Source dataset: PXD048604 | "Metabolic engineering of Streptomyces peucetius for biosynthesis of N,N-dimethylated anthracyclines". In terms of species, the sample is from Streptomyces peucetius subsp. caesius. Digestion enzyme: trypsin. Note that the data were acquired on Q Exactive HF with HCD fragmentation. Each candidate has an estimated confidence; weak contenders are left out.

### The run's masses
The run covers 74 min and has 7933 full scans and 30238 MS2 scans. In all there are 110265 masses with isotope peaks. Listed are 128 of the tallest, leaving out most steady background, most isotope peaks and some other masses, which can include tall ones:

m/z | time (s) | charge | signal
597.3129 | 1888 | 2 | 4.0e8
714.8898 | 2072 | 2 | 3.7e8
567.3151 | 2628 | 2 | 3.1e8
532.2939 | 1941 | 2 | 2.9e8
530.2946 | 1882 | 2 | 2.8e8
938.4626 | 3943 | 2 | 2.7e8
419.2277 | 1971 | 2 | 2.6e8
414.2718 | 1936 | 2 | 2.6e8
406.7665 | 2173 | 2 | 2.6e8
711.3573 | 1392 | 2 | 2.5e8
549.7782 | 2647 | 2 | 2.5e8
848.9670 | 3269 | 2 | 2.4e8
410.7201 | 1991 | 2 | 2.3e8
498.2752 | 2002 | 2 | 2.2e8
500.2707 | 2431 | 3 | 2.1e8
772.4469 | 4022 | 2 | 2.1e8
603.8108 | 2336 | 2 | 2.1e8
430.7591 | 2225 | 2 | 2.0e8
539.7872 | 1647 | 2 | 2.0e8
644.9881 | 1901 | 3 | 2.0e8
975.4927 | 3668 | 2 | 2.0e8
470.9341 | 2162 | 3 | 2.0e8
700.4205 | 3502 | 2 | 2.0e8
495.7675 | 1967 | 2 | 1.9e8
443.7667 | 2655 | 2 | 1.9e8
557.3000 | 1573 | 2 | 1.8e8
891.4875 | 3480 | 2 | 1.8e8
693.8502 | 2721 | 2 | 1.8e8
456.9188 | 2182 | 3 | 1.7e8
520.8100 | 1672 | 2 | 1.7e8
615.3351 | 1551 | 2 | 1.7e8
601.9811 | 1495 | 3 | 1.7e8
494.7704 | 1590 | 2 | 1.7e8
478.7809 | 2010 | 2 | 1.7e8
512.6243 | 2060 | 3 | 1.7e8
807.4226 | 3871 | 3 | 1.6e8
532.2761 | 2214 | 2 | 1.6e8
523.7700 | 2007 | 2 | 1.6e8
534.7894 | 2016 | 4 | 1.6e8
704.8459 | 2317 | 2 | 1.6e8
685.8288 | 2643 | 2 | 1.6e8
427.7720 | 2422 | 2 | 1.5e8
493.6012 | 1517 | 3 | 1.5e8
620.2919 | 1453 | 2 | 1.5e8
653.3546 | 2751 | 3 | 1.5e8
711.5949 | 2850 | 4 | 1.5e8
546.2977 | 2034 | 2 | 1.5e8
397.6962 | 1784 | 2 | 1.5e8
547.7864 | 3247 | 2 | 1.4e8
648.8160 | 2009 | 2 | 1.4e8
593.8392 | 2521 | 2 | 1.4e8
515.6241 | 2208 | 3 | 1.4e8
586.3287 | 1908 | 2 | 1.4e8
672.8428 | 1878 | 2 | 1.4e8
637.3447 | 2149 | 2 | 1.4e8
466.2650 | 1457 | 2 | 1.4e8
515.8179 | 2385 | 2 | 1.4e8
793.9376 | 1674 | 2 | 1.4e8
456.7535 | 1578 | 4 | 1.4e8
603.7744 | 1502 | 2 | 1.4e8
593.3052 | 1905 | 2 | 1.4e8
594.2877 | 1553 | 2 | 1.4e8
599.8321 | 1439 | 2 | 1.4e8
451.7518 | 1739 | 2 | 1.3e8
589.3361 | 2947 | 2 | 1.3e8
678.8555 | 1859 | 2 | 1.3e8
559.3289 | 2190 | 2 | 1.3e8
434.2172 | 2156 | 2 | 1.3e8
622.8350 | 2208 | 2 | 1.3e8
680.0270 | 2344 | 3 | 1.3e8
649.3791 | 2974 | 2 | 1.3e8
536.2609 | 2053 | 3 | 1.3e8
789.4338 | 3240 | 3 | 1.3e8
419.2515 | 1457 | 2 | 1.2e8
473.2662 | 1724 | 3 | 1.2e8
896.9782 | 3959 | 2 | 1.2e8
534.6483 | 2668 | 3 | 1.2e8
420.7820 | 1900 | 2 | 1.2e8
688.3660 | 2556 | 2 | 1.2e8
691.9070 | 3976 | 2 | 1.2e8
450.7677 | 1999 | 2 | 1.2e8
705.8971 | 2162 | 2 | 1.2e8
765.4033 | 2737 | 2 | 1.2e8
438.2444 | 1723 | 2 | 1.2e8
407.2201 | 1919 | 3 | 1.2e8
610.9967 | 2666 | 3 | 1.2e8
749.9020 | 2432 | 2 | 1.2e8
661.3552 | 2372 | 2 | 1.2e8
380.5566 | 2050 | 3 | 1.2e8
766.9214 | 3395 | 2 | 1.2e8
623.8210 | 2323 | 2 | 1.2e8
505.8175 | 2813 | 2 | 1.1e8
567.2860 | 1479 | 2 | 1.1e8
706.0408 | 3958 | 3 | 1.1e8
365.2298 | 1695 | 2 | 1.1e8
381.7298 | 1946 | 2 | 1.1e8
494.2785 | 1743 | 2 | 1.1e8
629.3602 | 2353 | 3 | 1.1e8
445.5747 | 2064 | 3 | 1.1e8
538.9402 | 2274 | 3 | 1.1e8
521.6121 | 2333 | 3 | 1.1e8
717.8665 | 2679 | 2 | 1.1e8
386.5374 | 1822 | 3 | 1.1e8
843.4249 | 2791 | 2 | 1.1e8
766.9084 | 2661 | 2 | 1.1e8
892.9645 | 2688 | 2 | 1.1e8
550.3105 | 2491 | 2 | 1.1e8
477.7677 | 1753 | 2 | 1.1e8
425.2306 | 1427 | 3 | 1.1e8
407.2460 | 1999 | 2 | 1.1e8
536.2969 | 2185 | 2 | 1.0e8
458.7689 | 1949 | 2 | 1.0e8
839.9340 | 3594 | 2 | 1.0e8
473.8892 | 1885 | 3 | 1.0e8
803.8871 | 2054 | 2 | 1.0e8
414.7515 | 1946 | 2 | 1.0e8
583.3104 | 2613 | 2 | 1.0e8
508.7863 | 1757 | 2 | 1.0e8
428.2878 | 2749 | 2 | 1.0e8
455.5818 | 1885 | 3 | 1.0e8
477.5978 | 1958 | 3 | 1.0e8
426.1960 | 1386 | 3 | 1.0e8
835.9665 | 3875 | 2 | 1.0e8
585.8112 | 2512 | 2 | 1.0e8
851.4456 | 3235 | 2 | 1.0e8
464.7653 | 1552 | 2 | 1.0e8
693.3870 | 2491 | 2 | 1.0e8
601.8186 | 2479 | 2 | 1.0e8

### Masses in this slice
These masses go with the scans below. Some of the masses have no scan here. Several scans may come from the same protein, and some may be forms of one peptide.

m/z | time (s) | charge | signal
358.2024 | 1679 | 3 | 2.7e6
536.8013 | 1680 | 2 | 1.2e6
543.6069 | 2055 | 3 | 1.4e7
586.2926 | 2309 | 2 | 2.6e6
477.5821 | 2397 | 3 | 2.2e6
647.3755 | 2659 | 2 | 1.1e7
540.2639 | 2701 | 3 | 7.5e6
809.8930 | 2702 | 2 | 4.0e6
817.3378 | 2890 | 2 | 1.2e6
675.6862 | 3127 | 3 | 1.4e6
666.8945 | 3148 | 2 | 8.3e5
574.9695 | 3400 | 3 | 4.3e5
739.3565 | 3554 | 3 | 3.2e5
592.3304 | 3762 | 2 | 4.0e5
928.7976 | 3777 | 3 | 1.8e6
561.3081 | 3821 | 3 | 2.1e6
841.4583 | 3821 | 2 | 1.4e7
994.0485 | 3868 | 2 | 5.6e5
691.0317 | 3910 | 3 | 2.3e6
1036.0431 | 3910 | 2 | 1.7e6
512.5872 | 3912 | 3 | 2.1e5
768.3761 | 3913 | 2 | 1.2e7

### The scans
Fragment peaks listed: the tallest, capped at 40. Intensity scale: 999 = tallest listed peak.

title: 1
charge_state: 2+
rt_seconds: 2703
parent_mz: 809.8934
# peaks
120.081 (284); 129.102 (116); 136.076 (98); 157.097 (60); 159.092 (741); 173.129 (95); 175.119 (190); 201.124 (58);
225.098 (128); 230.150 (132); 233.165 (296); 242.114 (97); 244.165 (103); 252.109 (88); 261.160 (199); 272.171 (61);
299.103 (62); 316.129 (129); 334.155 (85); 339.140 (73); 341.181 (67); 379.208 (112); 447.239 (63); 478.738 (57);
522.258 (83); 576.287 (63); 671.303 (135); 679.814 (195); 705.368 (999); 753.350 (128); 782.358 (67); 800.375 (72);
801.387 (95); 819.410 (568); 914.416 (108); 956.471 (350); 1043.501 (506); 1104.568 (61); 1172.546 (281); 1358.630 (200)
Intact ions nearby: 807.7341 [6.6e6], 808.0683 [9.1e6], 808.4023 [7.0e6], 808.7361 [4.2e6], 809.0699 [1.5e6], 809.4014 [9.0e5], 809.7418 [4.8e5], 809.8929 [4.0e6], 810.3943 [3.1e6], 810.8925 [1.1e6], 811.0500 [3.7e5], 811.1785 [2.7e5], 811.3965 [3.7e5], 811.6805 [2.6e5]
Peptide: LFWESHNPTQGFR (99%)
Peak identities: 175.119 (y1 +R) | 379.208 (y3 +GF) | 705.368 (y6 +PTQ) | 819.410 (y7 +N) | 956.471 (y8 +H) | 478.738 (y8²⁺) | 1043.501 (y9 +S) | 522.258 (y9²⁺) | 1172.546 (y10 +E) | 1358.630 (y11 +W) | 679.814 (y11²⁺) | 753.350 (y12²⁺ +F) | 261.160 (b2 +LF) | 447.239 (b3 +W) | 576.287 (b4 +E) | 800.375 (b6 +SH) | 914.416 (b7 +N) | 671.303 (y11-NH3²⁺) | 782.358 (b6-H2O) | 233.165 (a2) | 801.387 (prec-NH3²⁺) | 225.098 (int. SH) | 252.109 (int. HN) | 316.129 (int. WE) | 334.155 (int. FW) | 339.140 (int. SHN) | 120.081 (F immonium) | 159.092 (W immonium)

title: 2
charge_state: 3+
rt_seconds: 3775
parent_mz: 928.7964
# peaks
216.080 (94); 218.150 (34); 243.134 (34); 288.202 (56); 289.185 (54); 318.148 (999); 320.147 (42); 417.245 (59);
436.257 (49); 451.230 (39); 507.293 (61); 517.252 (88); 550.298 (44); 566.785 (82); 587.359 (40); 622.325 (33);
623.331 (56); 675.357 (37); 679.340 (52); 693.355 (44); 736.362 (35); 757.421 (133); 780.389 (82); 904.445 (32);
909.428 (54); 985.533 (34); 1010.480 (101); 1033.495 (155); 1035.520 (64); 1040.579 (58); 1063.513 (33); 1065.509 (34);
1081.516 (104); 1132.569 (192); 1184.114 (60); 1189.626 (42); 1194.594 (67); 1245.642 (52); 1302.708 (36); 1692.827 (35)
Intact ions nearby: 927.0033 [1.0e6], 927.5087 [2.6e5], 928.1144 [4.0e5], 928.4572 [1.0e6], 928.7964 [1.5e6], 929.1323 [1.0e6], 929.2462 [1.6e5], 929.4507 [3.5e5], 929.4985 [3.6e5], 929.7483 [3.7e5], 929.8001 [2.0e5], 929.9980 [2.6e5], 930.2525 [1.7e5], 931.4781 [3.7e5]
Peptide: DVVHVEGPAEVIEGSALATESADAFAAK with an M+1 precursor (99%)
Peak identities: 218.150 (y2 +AK) | 289.185 (y3 +A) | 436.257 (y4 +F) | 507.293 (y5 +A) | 622.325 (y6 +D) | 693.355 (y7 +A) | 780.389 (y8 +S) | 909.428 (y9 +E) | 1010.480 (y10 +T) | 1081.516 (y11 +A) | 1194.594 (y12 +L) | 451.230 (b4) | 550.298 (b5 +V) | 679.340 (b6 +E) | 736.362 (b7 +G) | 904.445 (b9 +PA) | 1033.495 (b10 +E) | 517.252 (b10²⁺) | 1132.569 (b11 +V) | 566.785 (b11²⁺) | 1245.642 (b12 +I) | 623.331 (b12²⁺) | 1063.513 (y11-H2O) | 243.134 (int. IE)

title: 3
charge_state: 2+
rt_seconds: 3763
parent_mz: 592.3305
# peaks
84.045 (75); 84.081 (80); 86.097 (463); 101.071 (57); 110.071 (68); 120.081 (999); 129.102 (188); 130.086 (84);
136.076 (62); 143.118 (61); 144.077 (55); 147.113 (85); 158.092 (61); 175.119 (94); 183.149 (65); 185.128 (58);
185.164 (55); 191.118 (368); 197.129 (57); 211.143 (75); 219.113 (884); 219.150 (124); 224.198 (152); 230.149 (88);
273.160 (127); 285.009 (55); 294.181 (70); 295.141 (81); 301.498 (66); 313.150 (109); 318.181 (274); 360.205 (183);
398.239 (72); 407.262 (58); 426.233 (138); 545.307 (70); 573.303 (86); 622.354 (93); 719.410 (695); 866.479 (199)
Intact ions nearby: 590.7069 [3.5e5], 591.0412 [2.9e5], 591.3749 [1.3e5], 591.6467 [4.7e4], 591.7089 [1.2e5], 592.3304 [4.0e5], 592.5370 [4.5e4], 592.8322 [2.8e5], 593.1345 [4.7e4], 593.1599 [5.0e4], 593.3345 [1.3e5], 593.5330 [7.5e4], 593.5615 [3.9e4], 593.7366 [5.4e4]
Peptide: FAVFPGSALFK (99%)
Peak identities: 147.113 (y1 +K) | 294.181 (y2 +F) | 407.262 (y3 +L) | 622.354 (y6 +GSA) | 719.410 (y7 +P) | 360.205 (y7²⁺) | 866.479 (y8 +F) | 219.113 (b2 +FA) | 318.181 (b3 +V) | 129.102 (y1-H2O) | 130.086 (y1-NH3) | 191.118 (a2) | 185.128 (int. AL) | 313.150 (int. PGSA) | 426.233 (int. PGSAL) | 573.303 (int. PGSALF) | 84.081 (K-NH3 immonium) | 86.097 (L/I immonium) | 120.081 (F immonium)

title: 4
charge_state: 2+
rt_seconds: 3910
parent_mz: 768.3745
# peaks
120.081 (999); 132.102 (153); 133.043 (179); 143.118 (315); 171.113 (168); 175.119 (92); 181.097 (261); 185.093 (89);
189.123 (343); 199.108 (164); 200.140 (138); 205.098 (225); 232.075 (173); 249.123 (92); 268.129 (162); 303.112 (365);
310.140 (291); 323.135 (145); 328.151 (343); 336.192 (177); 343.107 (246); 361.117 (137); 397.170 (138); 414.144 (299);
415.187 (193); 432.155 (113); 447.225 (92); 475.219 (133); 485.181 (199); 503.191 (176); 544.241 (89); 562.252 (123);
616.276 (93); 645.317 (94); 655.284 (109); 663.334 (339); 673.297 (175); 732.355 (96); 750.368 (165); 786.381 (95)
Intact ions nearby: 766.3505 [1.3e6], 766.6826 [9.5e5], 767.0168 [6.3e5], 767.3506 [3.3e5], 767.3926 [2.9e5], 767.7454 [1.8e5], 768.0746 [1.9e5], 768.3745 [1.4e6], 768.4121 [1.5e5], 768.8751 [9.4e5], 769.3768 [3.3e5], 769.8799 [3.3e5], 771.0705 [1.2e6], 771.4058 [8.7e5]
Peptide: EAC[+57.0215]AALGLSPTEFGI (99%)
Peak identities: 132.102 (y1 +I) | 189.123 (y2 +G) | 336.192 (y3 +F) | 663.334 (y6 +PTE) | 750.368 (y7 +S) | 361.117 (b3 +EAC[+57.0215]) | 432.155 (b4 +A) | 503.191 (b5 +A) | 616.276 (b6 +L) | 673.297 (b7 +G) | 786.381 (b8 +L) | 171.113 (y2-H2O) | 447.225 (y4-H2O) | 732.355 (y7-H2O) | 343.107 (b3-H2O) | 414.144 (b4-H2O) | 485.181 (b5-H2O) | 655.284 (b7-H2O) | 181.097 (int. PT-H2O) | 185.093 (int. SP) | 199.108 (int. PT) | 205.098 (int. FG) | 232.075 (int. AC[+57.0215]) | 303.112 (int. AC[+57.0215]A) | 310.140 (int. PTE-H2O) | 328.151 (int. PTE) | 475.219 (int. PTEF) | 120.081 (F immonium) | 133.043 (C(cam) immonium)

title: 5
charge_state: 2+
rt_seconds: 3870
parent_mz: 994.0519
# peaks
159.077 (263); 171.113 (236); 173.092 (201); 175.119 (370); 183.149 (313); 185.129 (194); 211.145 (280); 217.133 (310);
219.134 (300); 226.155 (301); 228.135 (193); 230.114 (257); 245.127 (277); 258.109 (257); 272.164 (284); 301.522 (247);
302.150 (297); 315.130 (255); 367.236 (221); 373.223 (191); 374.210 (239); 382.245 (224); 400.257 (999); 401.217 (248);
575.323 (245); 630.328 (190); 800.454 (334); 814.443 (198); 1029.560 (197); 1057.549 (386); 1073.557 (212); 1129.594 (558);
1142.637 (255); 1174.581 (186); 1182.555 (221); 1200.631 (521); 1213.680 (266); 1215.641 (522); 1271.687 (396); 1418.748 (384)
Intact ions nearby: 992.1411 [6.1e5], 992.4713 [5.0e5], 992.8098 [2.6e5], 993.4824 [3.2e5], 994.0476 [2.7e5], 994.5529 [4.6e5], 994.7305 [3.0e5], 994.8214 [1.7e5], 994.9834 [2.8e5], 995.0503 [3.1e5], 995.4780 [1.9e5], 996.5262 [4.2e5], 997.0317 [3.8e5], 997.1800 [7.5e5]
Peptide: unidentified

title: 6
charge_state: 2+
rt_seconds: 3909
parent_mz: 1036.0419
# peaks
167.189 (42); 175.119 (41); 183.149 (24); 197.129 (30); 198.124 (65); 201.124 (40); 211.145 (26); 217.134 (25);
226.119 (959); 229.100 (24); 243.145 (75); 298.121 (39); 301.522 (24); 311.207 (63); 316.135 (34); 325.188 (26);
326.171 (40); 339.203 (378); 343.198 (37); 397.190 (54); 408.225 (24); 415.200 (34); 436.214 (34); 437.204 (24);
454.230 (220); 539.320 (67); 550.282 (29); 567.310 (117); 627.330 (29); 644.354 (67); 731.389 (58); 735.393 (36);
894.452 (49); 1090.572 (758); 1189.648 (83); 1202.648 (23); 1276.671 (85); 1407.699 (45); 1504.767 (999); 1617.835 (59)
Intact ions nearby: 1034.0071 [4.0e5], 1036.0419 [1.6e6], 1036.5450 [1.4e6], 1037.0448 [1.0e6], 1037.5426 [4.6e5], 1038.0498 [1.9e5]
Peptide: DLPQLPMSVPVYSPIMQR (99%)
Peak identities: 175.119 (y1 +R) | 644.354 (y5) | 731.389 (y6 +S) | 894.452 (y7 +Y) | 1090.572 (y9 +PV) | 1189.648 (y10 +V) | 1276.671 (y11 +S) | 1504.767 (y13 +PM) | 1617.835 (y14 +L) | 326.171 (b3 +DLP) | 454.230 (b4 +Q) | 567.310 (b5 +L) | 627.330 (y5-NH3) | 436.214 (b4-H2O) | 437.204 (b4-NH3) | 550.282 (b5-NH3) | 201.124 (a2) | 539.320 (a5) | 183.149 (int. LP-CO) | 197.129 (int. VP) | 198.124 (int. PQ-CO) | 211.145 (int. LP) | 226.119 (int. PQ) | 229.100 (int. PM) | 298.121 (int. PMS-H2O) | 316.135 (int. PMS) | 339.203 (int. LPQ) | 415.200 (int. PMSV)

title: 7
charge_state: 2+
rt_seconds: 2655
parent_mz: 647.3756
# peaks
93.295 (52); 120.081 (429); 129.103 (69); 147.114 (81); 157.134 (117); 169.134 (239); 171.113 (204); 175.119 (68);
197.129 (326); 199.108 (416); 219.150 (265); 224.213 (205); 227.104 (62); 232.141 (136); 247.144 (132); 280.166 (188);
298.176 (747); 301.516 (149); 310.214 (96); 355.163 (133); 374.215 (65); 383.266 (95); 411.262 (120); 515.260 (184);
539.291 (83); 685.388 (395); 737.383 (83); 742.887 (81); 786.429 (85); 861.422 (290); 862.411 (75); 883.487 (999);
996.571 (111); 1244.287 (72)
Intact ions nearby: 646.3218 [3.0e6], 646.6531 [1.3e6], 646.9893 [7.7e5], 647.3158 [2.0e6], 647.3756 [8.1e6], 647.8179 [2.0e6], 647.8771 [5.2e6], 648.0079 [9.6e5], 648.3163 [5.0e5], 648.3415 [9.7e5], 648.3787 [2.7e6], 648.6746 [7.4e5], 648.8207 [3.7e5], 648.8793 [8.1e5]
Peptide: TPVLPTPEQALK (99%)
Peak identities: 147.114 (y1 +K) | 685.388 (y6) | 786.429 (y7 +T) | 883.487 (y8 +P) | 996.571 (y9 +L) | 199.108 (b2 +TP) | 298.176 (b3 +V) | 411.262 (b4 +L) | 129.103 (y1-H2O) | 280.166 (b3-H2O) | 171.113 (a2) | 383.266 (a4) | 169.134 (int. PV-CO) | 197.129 (int. PV) | 227.104 (int. PE) | 310.214 (int. PVL) | 355.163 (int. PEQ)

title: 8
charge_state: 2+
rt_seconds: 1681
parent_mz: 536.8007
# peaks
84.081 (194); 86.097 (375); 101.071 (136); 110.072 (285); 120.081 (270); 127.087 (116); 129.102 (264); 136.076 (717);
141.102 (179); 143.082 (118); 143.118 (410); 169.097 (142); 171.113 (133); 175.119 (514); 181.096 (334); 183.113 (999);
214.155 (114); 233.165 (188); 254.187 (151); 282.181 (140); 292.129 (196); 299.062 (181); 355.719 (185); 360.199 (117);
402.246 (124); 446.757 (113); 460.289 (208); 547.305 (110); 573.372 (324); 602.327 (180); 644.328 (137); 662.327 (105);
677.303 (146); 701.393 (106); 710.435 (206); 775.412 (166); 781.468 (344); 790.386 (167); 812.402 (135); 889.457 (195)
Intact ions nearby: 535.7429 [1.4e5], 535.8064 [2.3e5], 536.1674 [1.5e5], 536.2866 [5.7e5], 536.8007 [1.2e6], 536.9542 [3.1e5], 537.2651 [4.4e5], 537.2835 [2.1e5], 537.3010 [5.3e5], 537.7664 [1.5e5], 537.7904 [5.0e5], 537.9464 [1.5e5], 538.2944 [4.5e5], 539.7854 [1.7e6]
Peptide: YQAHLTIAR (99%)
Peak identities: 175.119 (y1 +R) | 460.289 (y4 +TIA) | 573.372 (y5 +L) | 710.435 (y6 +H) | 355.719 (y6²⁺) | 781.468 (y7 +A) | 292.129 (b2 +YQ) | 446.757 (y8-NH3²⁺) | 86.097 (L/I immonium) | 101.071 (Q immonium) | 110.072 (H immonium) | 136.076 (Y immonium)

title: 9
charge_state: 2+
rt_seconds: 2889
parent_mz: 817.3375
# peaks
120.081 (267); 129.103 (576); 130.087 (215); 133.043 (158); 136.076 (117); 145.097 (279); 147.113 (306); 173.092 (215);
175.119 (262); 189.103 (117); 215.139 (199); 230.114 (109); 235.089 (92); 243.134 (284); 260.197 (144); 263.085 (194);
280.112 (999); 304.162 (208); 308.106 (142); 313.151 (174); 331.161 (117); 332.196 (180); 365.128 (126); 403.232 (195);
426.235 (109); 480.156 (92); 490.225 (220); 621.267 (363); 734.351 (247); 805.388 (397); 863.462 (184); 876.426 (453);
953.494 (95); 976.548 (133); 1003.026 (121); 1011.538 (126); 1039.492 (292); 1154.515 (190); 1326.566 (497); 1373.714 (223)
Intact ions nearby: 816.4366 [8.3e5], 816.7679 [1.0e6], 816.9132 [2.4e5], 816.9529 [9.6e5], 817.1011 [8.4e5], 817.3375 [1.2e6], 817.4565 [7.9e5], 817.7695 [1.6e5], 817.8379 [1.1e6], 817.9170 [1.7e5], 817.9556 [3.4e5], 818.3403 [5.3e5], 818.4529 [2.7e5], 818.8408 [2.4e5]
Peptide: C[+57.0215]FGDDYAAIMGEER (99%)
Peak identities: 175.119 (y1 +R) | 304.162 (y2 +E) | 490.225 (y4 +GE) | 621.267 (y5 +M) | 734.351 (y6 +I) | 805.388 (y7 +A) | 876.426 (y8 +A) | 1039.492 (y9 +Y) | 1154.515 (y10 +D) | 1326.566 (y12 +GD) | 308.106 (b2 +C[+57.0215]F) | 365.128 (b3 +G) | 480.156 (b4 +D) | 133.043 (a1) | 280.112 (a2) | 120.081 (F immonium) | 136.076 (Y immonium)
Another precursor seems to contribute: TAGTIVKDEGEGGKQLAEFLAGQK, charge 3, m/z 816.43; its peaks: 147.113 (y1) | 173.092 (b2) | 230.114 (b3) | 331.161 (b4) | 332.196 (y3) | 403.232 (y4) | 863.462 (y8) | 976.548 (y9)

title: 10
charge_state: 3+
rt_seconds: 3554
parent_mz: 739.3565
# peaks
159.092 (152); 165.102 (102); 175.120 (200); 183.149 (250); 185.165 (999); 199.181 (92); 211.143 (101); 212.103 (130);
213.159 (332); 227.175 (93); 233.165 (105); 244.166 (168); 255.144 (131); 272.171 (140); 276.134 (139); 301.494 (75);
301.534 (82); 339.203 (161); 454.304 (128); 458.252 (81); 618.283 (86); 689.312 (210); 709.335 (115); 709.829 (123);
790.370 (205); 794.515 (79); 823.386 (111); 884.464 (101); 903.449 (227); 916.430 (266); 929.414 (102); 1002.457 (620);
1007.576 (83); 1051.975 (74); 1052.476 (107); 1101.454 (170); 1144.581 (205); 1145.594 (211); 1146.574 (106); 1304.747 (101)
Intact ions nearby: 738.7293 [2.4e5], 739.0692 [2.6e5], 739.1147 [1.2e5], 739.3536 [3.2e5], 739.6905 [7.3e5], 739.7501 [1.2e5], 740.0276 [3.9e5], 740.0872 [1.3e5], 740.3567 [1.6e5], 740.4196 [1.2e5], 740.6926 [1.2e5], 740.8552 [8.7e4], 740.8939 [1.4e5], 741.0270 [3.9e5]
Peptide: LVGDWIDRDAGDLTAC[+57.0215]WPR (99%)
Peak identities: 175.120 (y1 +R) | 272.171 (y2 +P) | 458.252 (y3 +W) | 618.283 (y4 +C[+57.0215]) | 689.312 (y5 +A) | 790.370 (y6 +T) | 903.449 (y7 +L) | 709.335 (y12²⁺) | 823.386 (y14²⁺ +ID) | 916.430 (y15²⁺ +W) | 1002.457 (y17²⁺ +GD) | 1051.975 (y18²⁺ +V) | 213.159 (b2 +LV) | 255.144 (y2-NH3) | 185.165 (a2) | 159.092 (W immonium) | 1052.476 (y18²⁺ M+1)

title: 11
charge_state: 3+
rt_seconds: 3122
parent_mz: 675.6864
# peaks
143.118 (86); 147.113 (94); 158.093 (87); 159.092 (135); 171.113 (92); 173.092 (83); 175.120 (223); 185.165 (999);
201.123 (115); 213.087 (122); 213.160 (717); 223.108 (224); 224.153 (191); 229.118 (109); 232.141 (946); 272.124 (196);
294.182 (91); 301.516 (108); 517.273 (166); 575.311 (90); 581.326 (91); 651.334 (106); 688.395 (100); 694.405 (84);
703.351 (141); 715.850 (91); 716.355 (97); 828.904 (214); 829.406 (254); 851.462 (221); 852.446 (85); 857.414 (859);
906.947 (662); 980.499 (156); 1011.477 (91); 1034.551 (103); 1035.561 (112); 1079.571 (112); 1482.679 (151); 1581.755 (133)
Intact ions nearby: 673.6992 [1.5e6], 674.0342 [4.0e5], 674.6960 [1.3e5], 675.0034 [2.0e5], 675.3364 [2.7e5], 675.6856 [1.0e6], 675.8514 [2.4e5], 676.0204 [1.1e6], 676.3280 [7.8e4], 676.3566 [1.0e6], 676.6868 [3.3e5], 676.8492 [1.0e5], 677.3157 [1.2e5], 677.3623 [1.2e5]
Peptide: VLVGPEEVRDEVWAVDGR (99%)
Peak identities: 175.120 (y1 +R) | 232.141 (y2 +G) | 517.273 (y5 +AVD) | 703.351 (y6 +W) | 651.334 (y11²⁺) | 715.850 (y12²⁺ +E) | 828.904 (y14²⁺ +PE) | 857.414 (y15²⁺ +G) | 906.947 (y16²⁺ +V) | 213.160 (b2 +VL) | 158.093 (y1-NH3) | 185.165 (a2) | 143.118 (int. AV-CO) | 171.113 (int. AV) | 201.123 (int. EV-CO) | 229.118 (int. EV) | 272.124 (int. VDG) | 159.092 (W immonium) | 716.355 (y12²⁺ M+1) | 829.406 (y14²⁺ M+1)

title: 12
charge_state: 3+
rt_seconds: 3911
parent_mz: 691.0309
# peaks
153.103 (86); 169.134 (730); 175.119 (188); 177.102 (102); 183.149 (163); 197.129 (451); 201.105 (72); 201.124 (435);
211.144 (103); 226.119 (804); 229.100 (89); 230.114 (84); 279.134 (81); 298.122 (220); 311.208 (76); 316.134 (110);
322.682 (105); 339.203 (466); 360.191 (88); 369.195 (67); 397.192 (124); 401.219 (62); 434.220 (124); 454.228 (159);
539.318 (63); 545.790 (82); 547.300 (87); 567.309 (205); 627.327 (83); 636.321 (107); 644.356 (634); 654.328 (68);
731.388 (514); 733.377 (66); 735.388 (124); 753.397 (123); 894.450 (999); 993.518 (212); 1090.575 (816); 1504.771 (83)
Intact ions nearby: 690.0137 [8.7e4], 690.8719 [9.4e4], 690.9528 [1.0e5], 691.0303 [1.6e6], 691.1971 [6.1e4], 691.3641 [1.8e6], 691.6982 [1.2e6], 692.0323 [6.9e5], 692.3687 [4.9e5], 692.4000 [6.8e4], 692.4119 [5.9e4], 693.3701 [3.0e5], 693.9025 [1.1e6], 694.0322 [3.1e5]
The same neutral mass as scan 6, at another charge and at about the same time. The peaks in common include scan 6's b4, b5, y1, y5, y6, y7, y9 and y13.
Peptide: DLPQLPMSVPVYSPIMQR (99%)
Peak identities: 175.119 (y1 +R) | 434.220 (y3 +MQ) | 547.300 (y4 +I) | 644.356 (y5 +P) | 322.682 (y5²⁺) | 731.388 (y6 +S) | 894.450 (y7 +Y) | 993.518 (y8 +V) | 1090.575 (y9 +P) | 545.790 (y9²⁺) | 1504.771 (y13) | 454.228 (b4) | 567.309 (b5 +L) | 627.327 (y5-NH3) | 201.124 (a2) | 539.318 (a5) | 169.134 (int. VP-CO) | 183.149 (int. LP-CO) | 197.129 (int. VP) | 201.105 (int. PM-CO) | 211.144 (int. LP) | 226.119 (int. PQ) | 229.100 (int. PM) | 298.122 (int. PMS-H2O) | 316.134 (int. PMS) | 339.203 (int. LPQ) | 360.191 (int. PVY) | 654.328 (int. PQLPMS)

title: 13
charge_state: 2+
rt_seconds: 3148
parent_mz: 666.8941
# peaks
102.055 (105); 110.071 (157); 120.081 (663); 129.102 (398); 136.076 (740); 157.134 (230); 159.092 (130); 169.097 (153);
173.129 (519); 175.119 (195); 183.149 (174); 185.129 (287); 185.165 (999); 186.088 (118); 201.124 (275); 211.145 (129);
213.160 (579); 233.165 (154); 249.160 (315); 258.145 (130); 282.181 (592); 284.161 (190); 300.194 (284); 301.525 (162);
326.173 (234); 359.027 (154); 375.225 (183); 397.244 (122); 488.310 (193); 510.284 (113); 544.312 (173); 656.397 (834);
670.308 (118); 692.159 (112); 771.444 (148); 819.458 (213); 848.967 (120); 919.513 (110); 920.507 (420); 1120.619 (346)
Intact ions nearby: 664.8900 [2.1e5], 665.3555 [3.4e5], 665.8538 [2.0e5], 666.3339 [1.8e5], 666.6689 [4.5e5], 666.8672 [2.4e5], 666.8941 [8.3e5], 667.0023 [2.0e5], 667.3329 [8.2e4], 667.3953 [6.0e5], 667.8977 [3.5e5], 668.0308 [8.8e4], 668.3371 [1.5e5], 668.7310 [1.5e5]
Peptide: VLSITYPALVEK (99%)
Peak identities: 375.225 (y3 +VEK) | 488.310 (y4 +L) | 656.397 (y6 +PA) | 819.458 (y7 +Y) | 920.507 (y8 +T) | 1120.619 (y10 +SI) | 213.160 (b2 +VL) | 300.194 (b3 +S) | 129.102 (y1-H2O) | 258.145 (y2-H2O) | 282.181 (b3-H2O) | 185.165 (a2) | 157.134 (int. AL-CO) | 169.097 (int. PA) | 173.129 (int. LS-CO) | 185.129 (int. AL) | 201.124 (int. LS) | 102.055 (E immonium) | 136.076 (Y immonium)

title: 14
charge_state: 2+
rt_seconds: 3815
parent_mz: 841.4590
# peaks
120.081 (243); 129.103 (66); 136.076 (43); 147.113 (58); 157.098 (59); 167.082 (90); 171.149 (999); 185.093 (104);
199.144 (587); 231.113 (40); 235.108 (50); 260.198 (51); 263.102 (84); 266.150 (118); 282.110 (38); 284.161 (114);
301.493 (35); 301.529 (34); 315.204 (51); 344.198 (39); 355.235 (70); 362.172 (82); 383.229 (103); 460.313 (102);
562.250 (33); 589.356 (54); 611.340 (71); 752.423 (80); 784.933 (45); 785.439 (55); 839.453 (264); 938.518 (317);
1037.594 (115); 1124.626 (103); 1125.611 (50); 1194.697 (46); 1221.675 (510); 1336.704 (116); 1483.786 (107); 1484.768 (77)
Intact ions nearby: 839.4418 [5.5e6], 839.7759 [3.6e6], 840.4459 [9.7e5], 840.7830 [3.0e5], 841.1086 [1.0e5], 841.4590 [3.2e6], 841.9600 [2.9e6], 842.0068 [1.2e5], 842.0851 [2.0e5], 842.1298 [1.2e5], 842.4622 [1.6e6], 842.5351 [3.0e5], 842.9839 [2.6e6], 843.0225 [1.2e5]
Peptide: VVFDPSVVSYESLLK (99%)
Peak identities: 147.113 (y1 +K) | 260.198 (y2 +L) | 460.313 (y4 +SL) | 589.356 (y5 +E) | 752.423 (y6 +Y) | 839.453 (y7 +S) | 938.518 (y8 +V) | 1037.594 (y9 +V) | 1124.626 (y10 +S) | 1221.675 (y11 +P) | 611.340 (y11²⁺) | 1336.704 (y12 +D) | 1483.786 (y13 +F) | 199.144 (b2 +VV) | 129.103 (y1-H2O) | 171.149 (a2) | 157.098 (int. PS-CO) | 167.082 (int. PS-H2O) | 185.093 (int. PS) | 235.108 (int. FD-CO) | 263.102 (int. FD) | 266.150 (int. PSV-H2O) | 284.161 (int. PSV) | 362.172 (int. VFD) | 383.229 (int. PSVV) | 120.081 (F immonium) | 136.076 (Y immonium)

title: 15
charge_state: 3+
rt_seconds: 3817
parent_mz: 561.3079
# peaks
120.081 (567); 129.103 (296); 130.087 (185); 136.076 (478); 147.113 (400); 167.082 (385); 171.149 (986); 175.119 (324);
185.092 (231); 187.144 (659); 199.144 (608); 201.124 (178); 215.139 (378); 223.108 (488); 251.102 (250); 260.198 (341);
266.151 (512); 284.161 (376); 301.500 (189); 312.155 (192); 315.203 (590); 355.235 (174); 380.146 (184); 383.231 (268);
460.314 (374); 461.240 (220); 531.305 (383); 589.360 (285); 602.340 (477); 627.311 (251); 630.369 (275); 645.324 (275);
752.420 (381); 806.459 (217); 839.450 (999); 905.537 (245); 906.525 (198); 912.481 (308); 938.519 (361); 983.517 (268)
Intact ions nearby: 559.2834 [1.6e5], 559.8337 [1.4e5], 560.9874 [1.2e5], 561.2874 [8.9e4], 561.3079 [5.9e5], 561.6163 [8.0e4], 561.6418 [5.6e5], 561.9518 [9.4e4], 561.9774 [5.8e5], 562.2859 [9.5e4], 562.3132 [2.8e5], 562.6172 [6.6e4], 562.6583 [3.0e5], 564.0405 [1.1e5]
The same neutral mass as scan 14, at another charge and at about the same time. Recurring here: scan 14's b2, y1, y2, y4, y5, y6, y7 and y8.
Peptide: VVFDPSVVSYESLLK (99%)
Peak identities: 147.113 (y1 +K) | 260.198 (y2 +L) | 187.144 (y3²⁺ +L) | 460.314 (y4 +S) | 589.360 (y5 +E) | 752.420 (y6 +Y) | 839.450 (y7 +S) | 938.519 (y8 +V) | 199.144 (b2 +VV) | 461.240 (b4 +FD) | 645.324 (b6 +PS) | 129.103 (y1-H2O) | 130.087 (y1-NH3) | 602.340 (y11-H2O²⁺) | 627.311 (b6-H2O) | 912.481 (b9-H2O) | 171.149 (a2) | 167.082 (int. PS-H2O) | 185.092 (int. PS) | 201.124 (int. SL) | 223.108 (int. SY-CO) | 251.102 (int. SY) | 266.151 (int. PSV-H2O) | 284.161 (int. PSV) | 380.146 (int. SYE) | 383.231 (int. PSVV) | 120.081 (F immonium) | 136.076 (Y immonium)

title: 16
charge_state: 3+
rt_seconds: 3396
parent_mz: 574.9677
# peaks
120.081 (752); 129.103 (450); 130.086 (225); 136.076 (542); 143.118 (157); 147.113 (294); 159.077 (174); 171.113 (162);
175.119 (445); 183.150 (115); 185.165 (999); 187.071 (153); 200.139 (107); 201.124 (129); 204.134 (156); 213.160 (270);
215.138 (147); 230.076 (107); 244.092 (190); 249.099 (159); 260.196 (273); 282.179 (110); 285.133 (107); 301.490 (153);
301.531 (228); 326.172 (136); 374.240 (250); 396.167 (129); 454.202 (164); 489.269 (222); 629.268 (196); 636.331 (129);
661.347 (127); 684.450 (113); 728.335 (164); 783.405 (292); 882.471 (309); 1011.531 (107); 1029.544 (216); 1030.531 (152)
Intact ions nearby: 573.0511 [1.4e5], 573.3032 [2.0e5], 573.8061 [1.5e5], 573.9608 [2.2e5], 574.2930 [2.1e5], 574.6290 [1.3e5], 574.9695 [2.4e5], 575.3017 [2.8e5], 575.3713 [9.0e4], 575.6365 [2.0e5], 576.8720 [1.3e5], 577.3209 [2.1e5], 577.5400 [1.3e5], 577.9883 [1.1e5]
Peptide: none found

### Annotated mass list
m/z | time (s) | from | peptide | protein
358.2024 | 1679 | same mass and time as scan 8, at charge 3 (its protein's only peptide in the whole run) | YQAHLTIAR | thpR (rests on one peptide)
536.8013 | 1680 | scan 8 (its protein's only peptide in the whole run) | YQAHLTIAR | thpR (rests on one peptide)
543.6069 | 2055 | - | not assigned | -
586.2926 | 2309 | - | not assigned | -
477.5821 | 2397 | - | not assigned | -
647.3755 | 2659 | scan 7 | TPVLPTPEQALK | msrA
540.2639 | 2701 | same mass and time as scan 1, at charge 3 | LFWESHNPTQGFR | msrA
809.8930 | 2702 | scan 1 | LFWESHNPTQGFR | msrA
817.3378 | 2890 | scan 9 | C[+57.0215]FGDDYAAIMGEER | -
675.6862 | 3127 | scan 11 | VLVGPEEVRDEVWAVDGR | Amidohydrolase family protein (A0ABY6I397)
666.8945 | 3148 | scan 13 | VLSITYPALVEK | -
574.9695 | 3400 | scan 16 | not assigned | -
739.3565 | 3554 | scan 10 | LVGDWIDRDAGDLTAC[+57.0215]WPR | Amidohydrolase family protein (A0ABY6I397)
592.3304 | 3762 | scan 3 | FAVFPGSALFK | -
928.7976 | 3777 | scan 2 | DVVHVEGPAEVIEGSALATESADAFAAK with an M+1 precursor | -
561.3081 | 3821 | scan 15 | VVFDPSVVSYESLLK | msrA
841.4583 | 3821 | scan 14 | VVFDPSVVSYESLLK | msrA
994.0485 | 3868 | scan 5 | not assigned | -
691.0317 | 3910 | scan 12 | DLPQLPMSVPVYSPIMQR | -
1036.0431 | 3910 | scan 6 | DLPQLPMSVPVYSPIMQR | -
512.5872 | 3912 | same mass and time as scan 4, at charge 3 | EAC[+57.0215]AALGLSPTEFGI | -
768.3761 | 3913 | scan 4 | EAC[+57.0215]AALGLSPTEFGI | -

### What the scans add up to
- Scans 1, 7, 14 and 15: 3 peptides of Peptide methionine sulfoxide reductase MsrA (msrA, A0ABY6IAP6). These scans cover residues 6-17 and 101-128 of its 220 residues.
- Scans 10 and 11: 2 peptides of Amidohydrolase family protein (OGH68_08100, A0ABY6I397). These scans cover residues 13-30 and 150-168 of its 361 residues.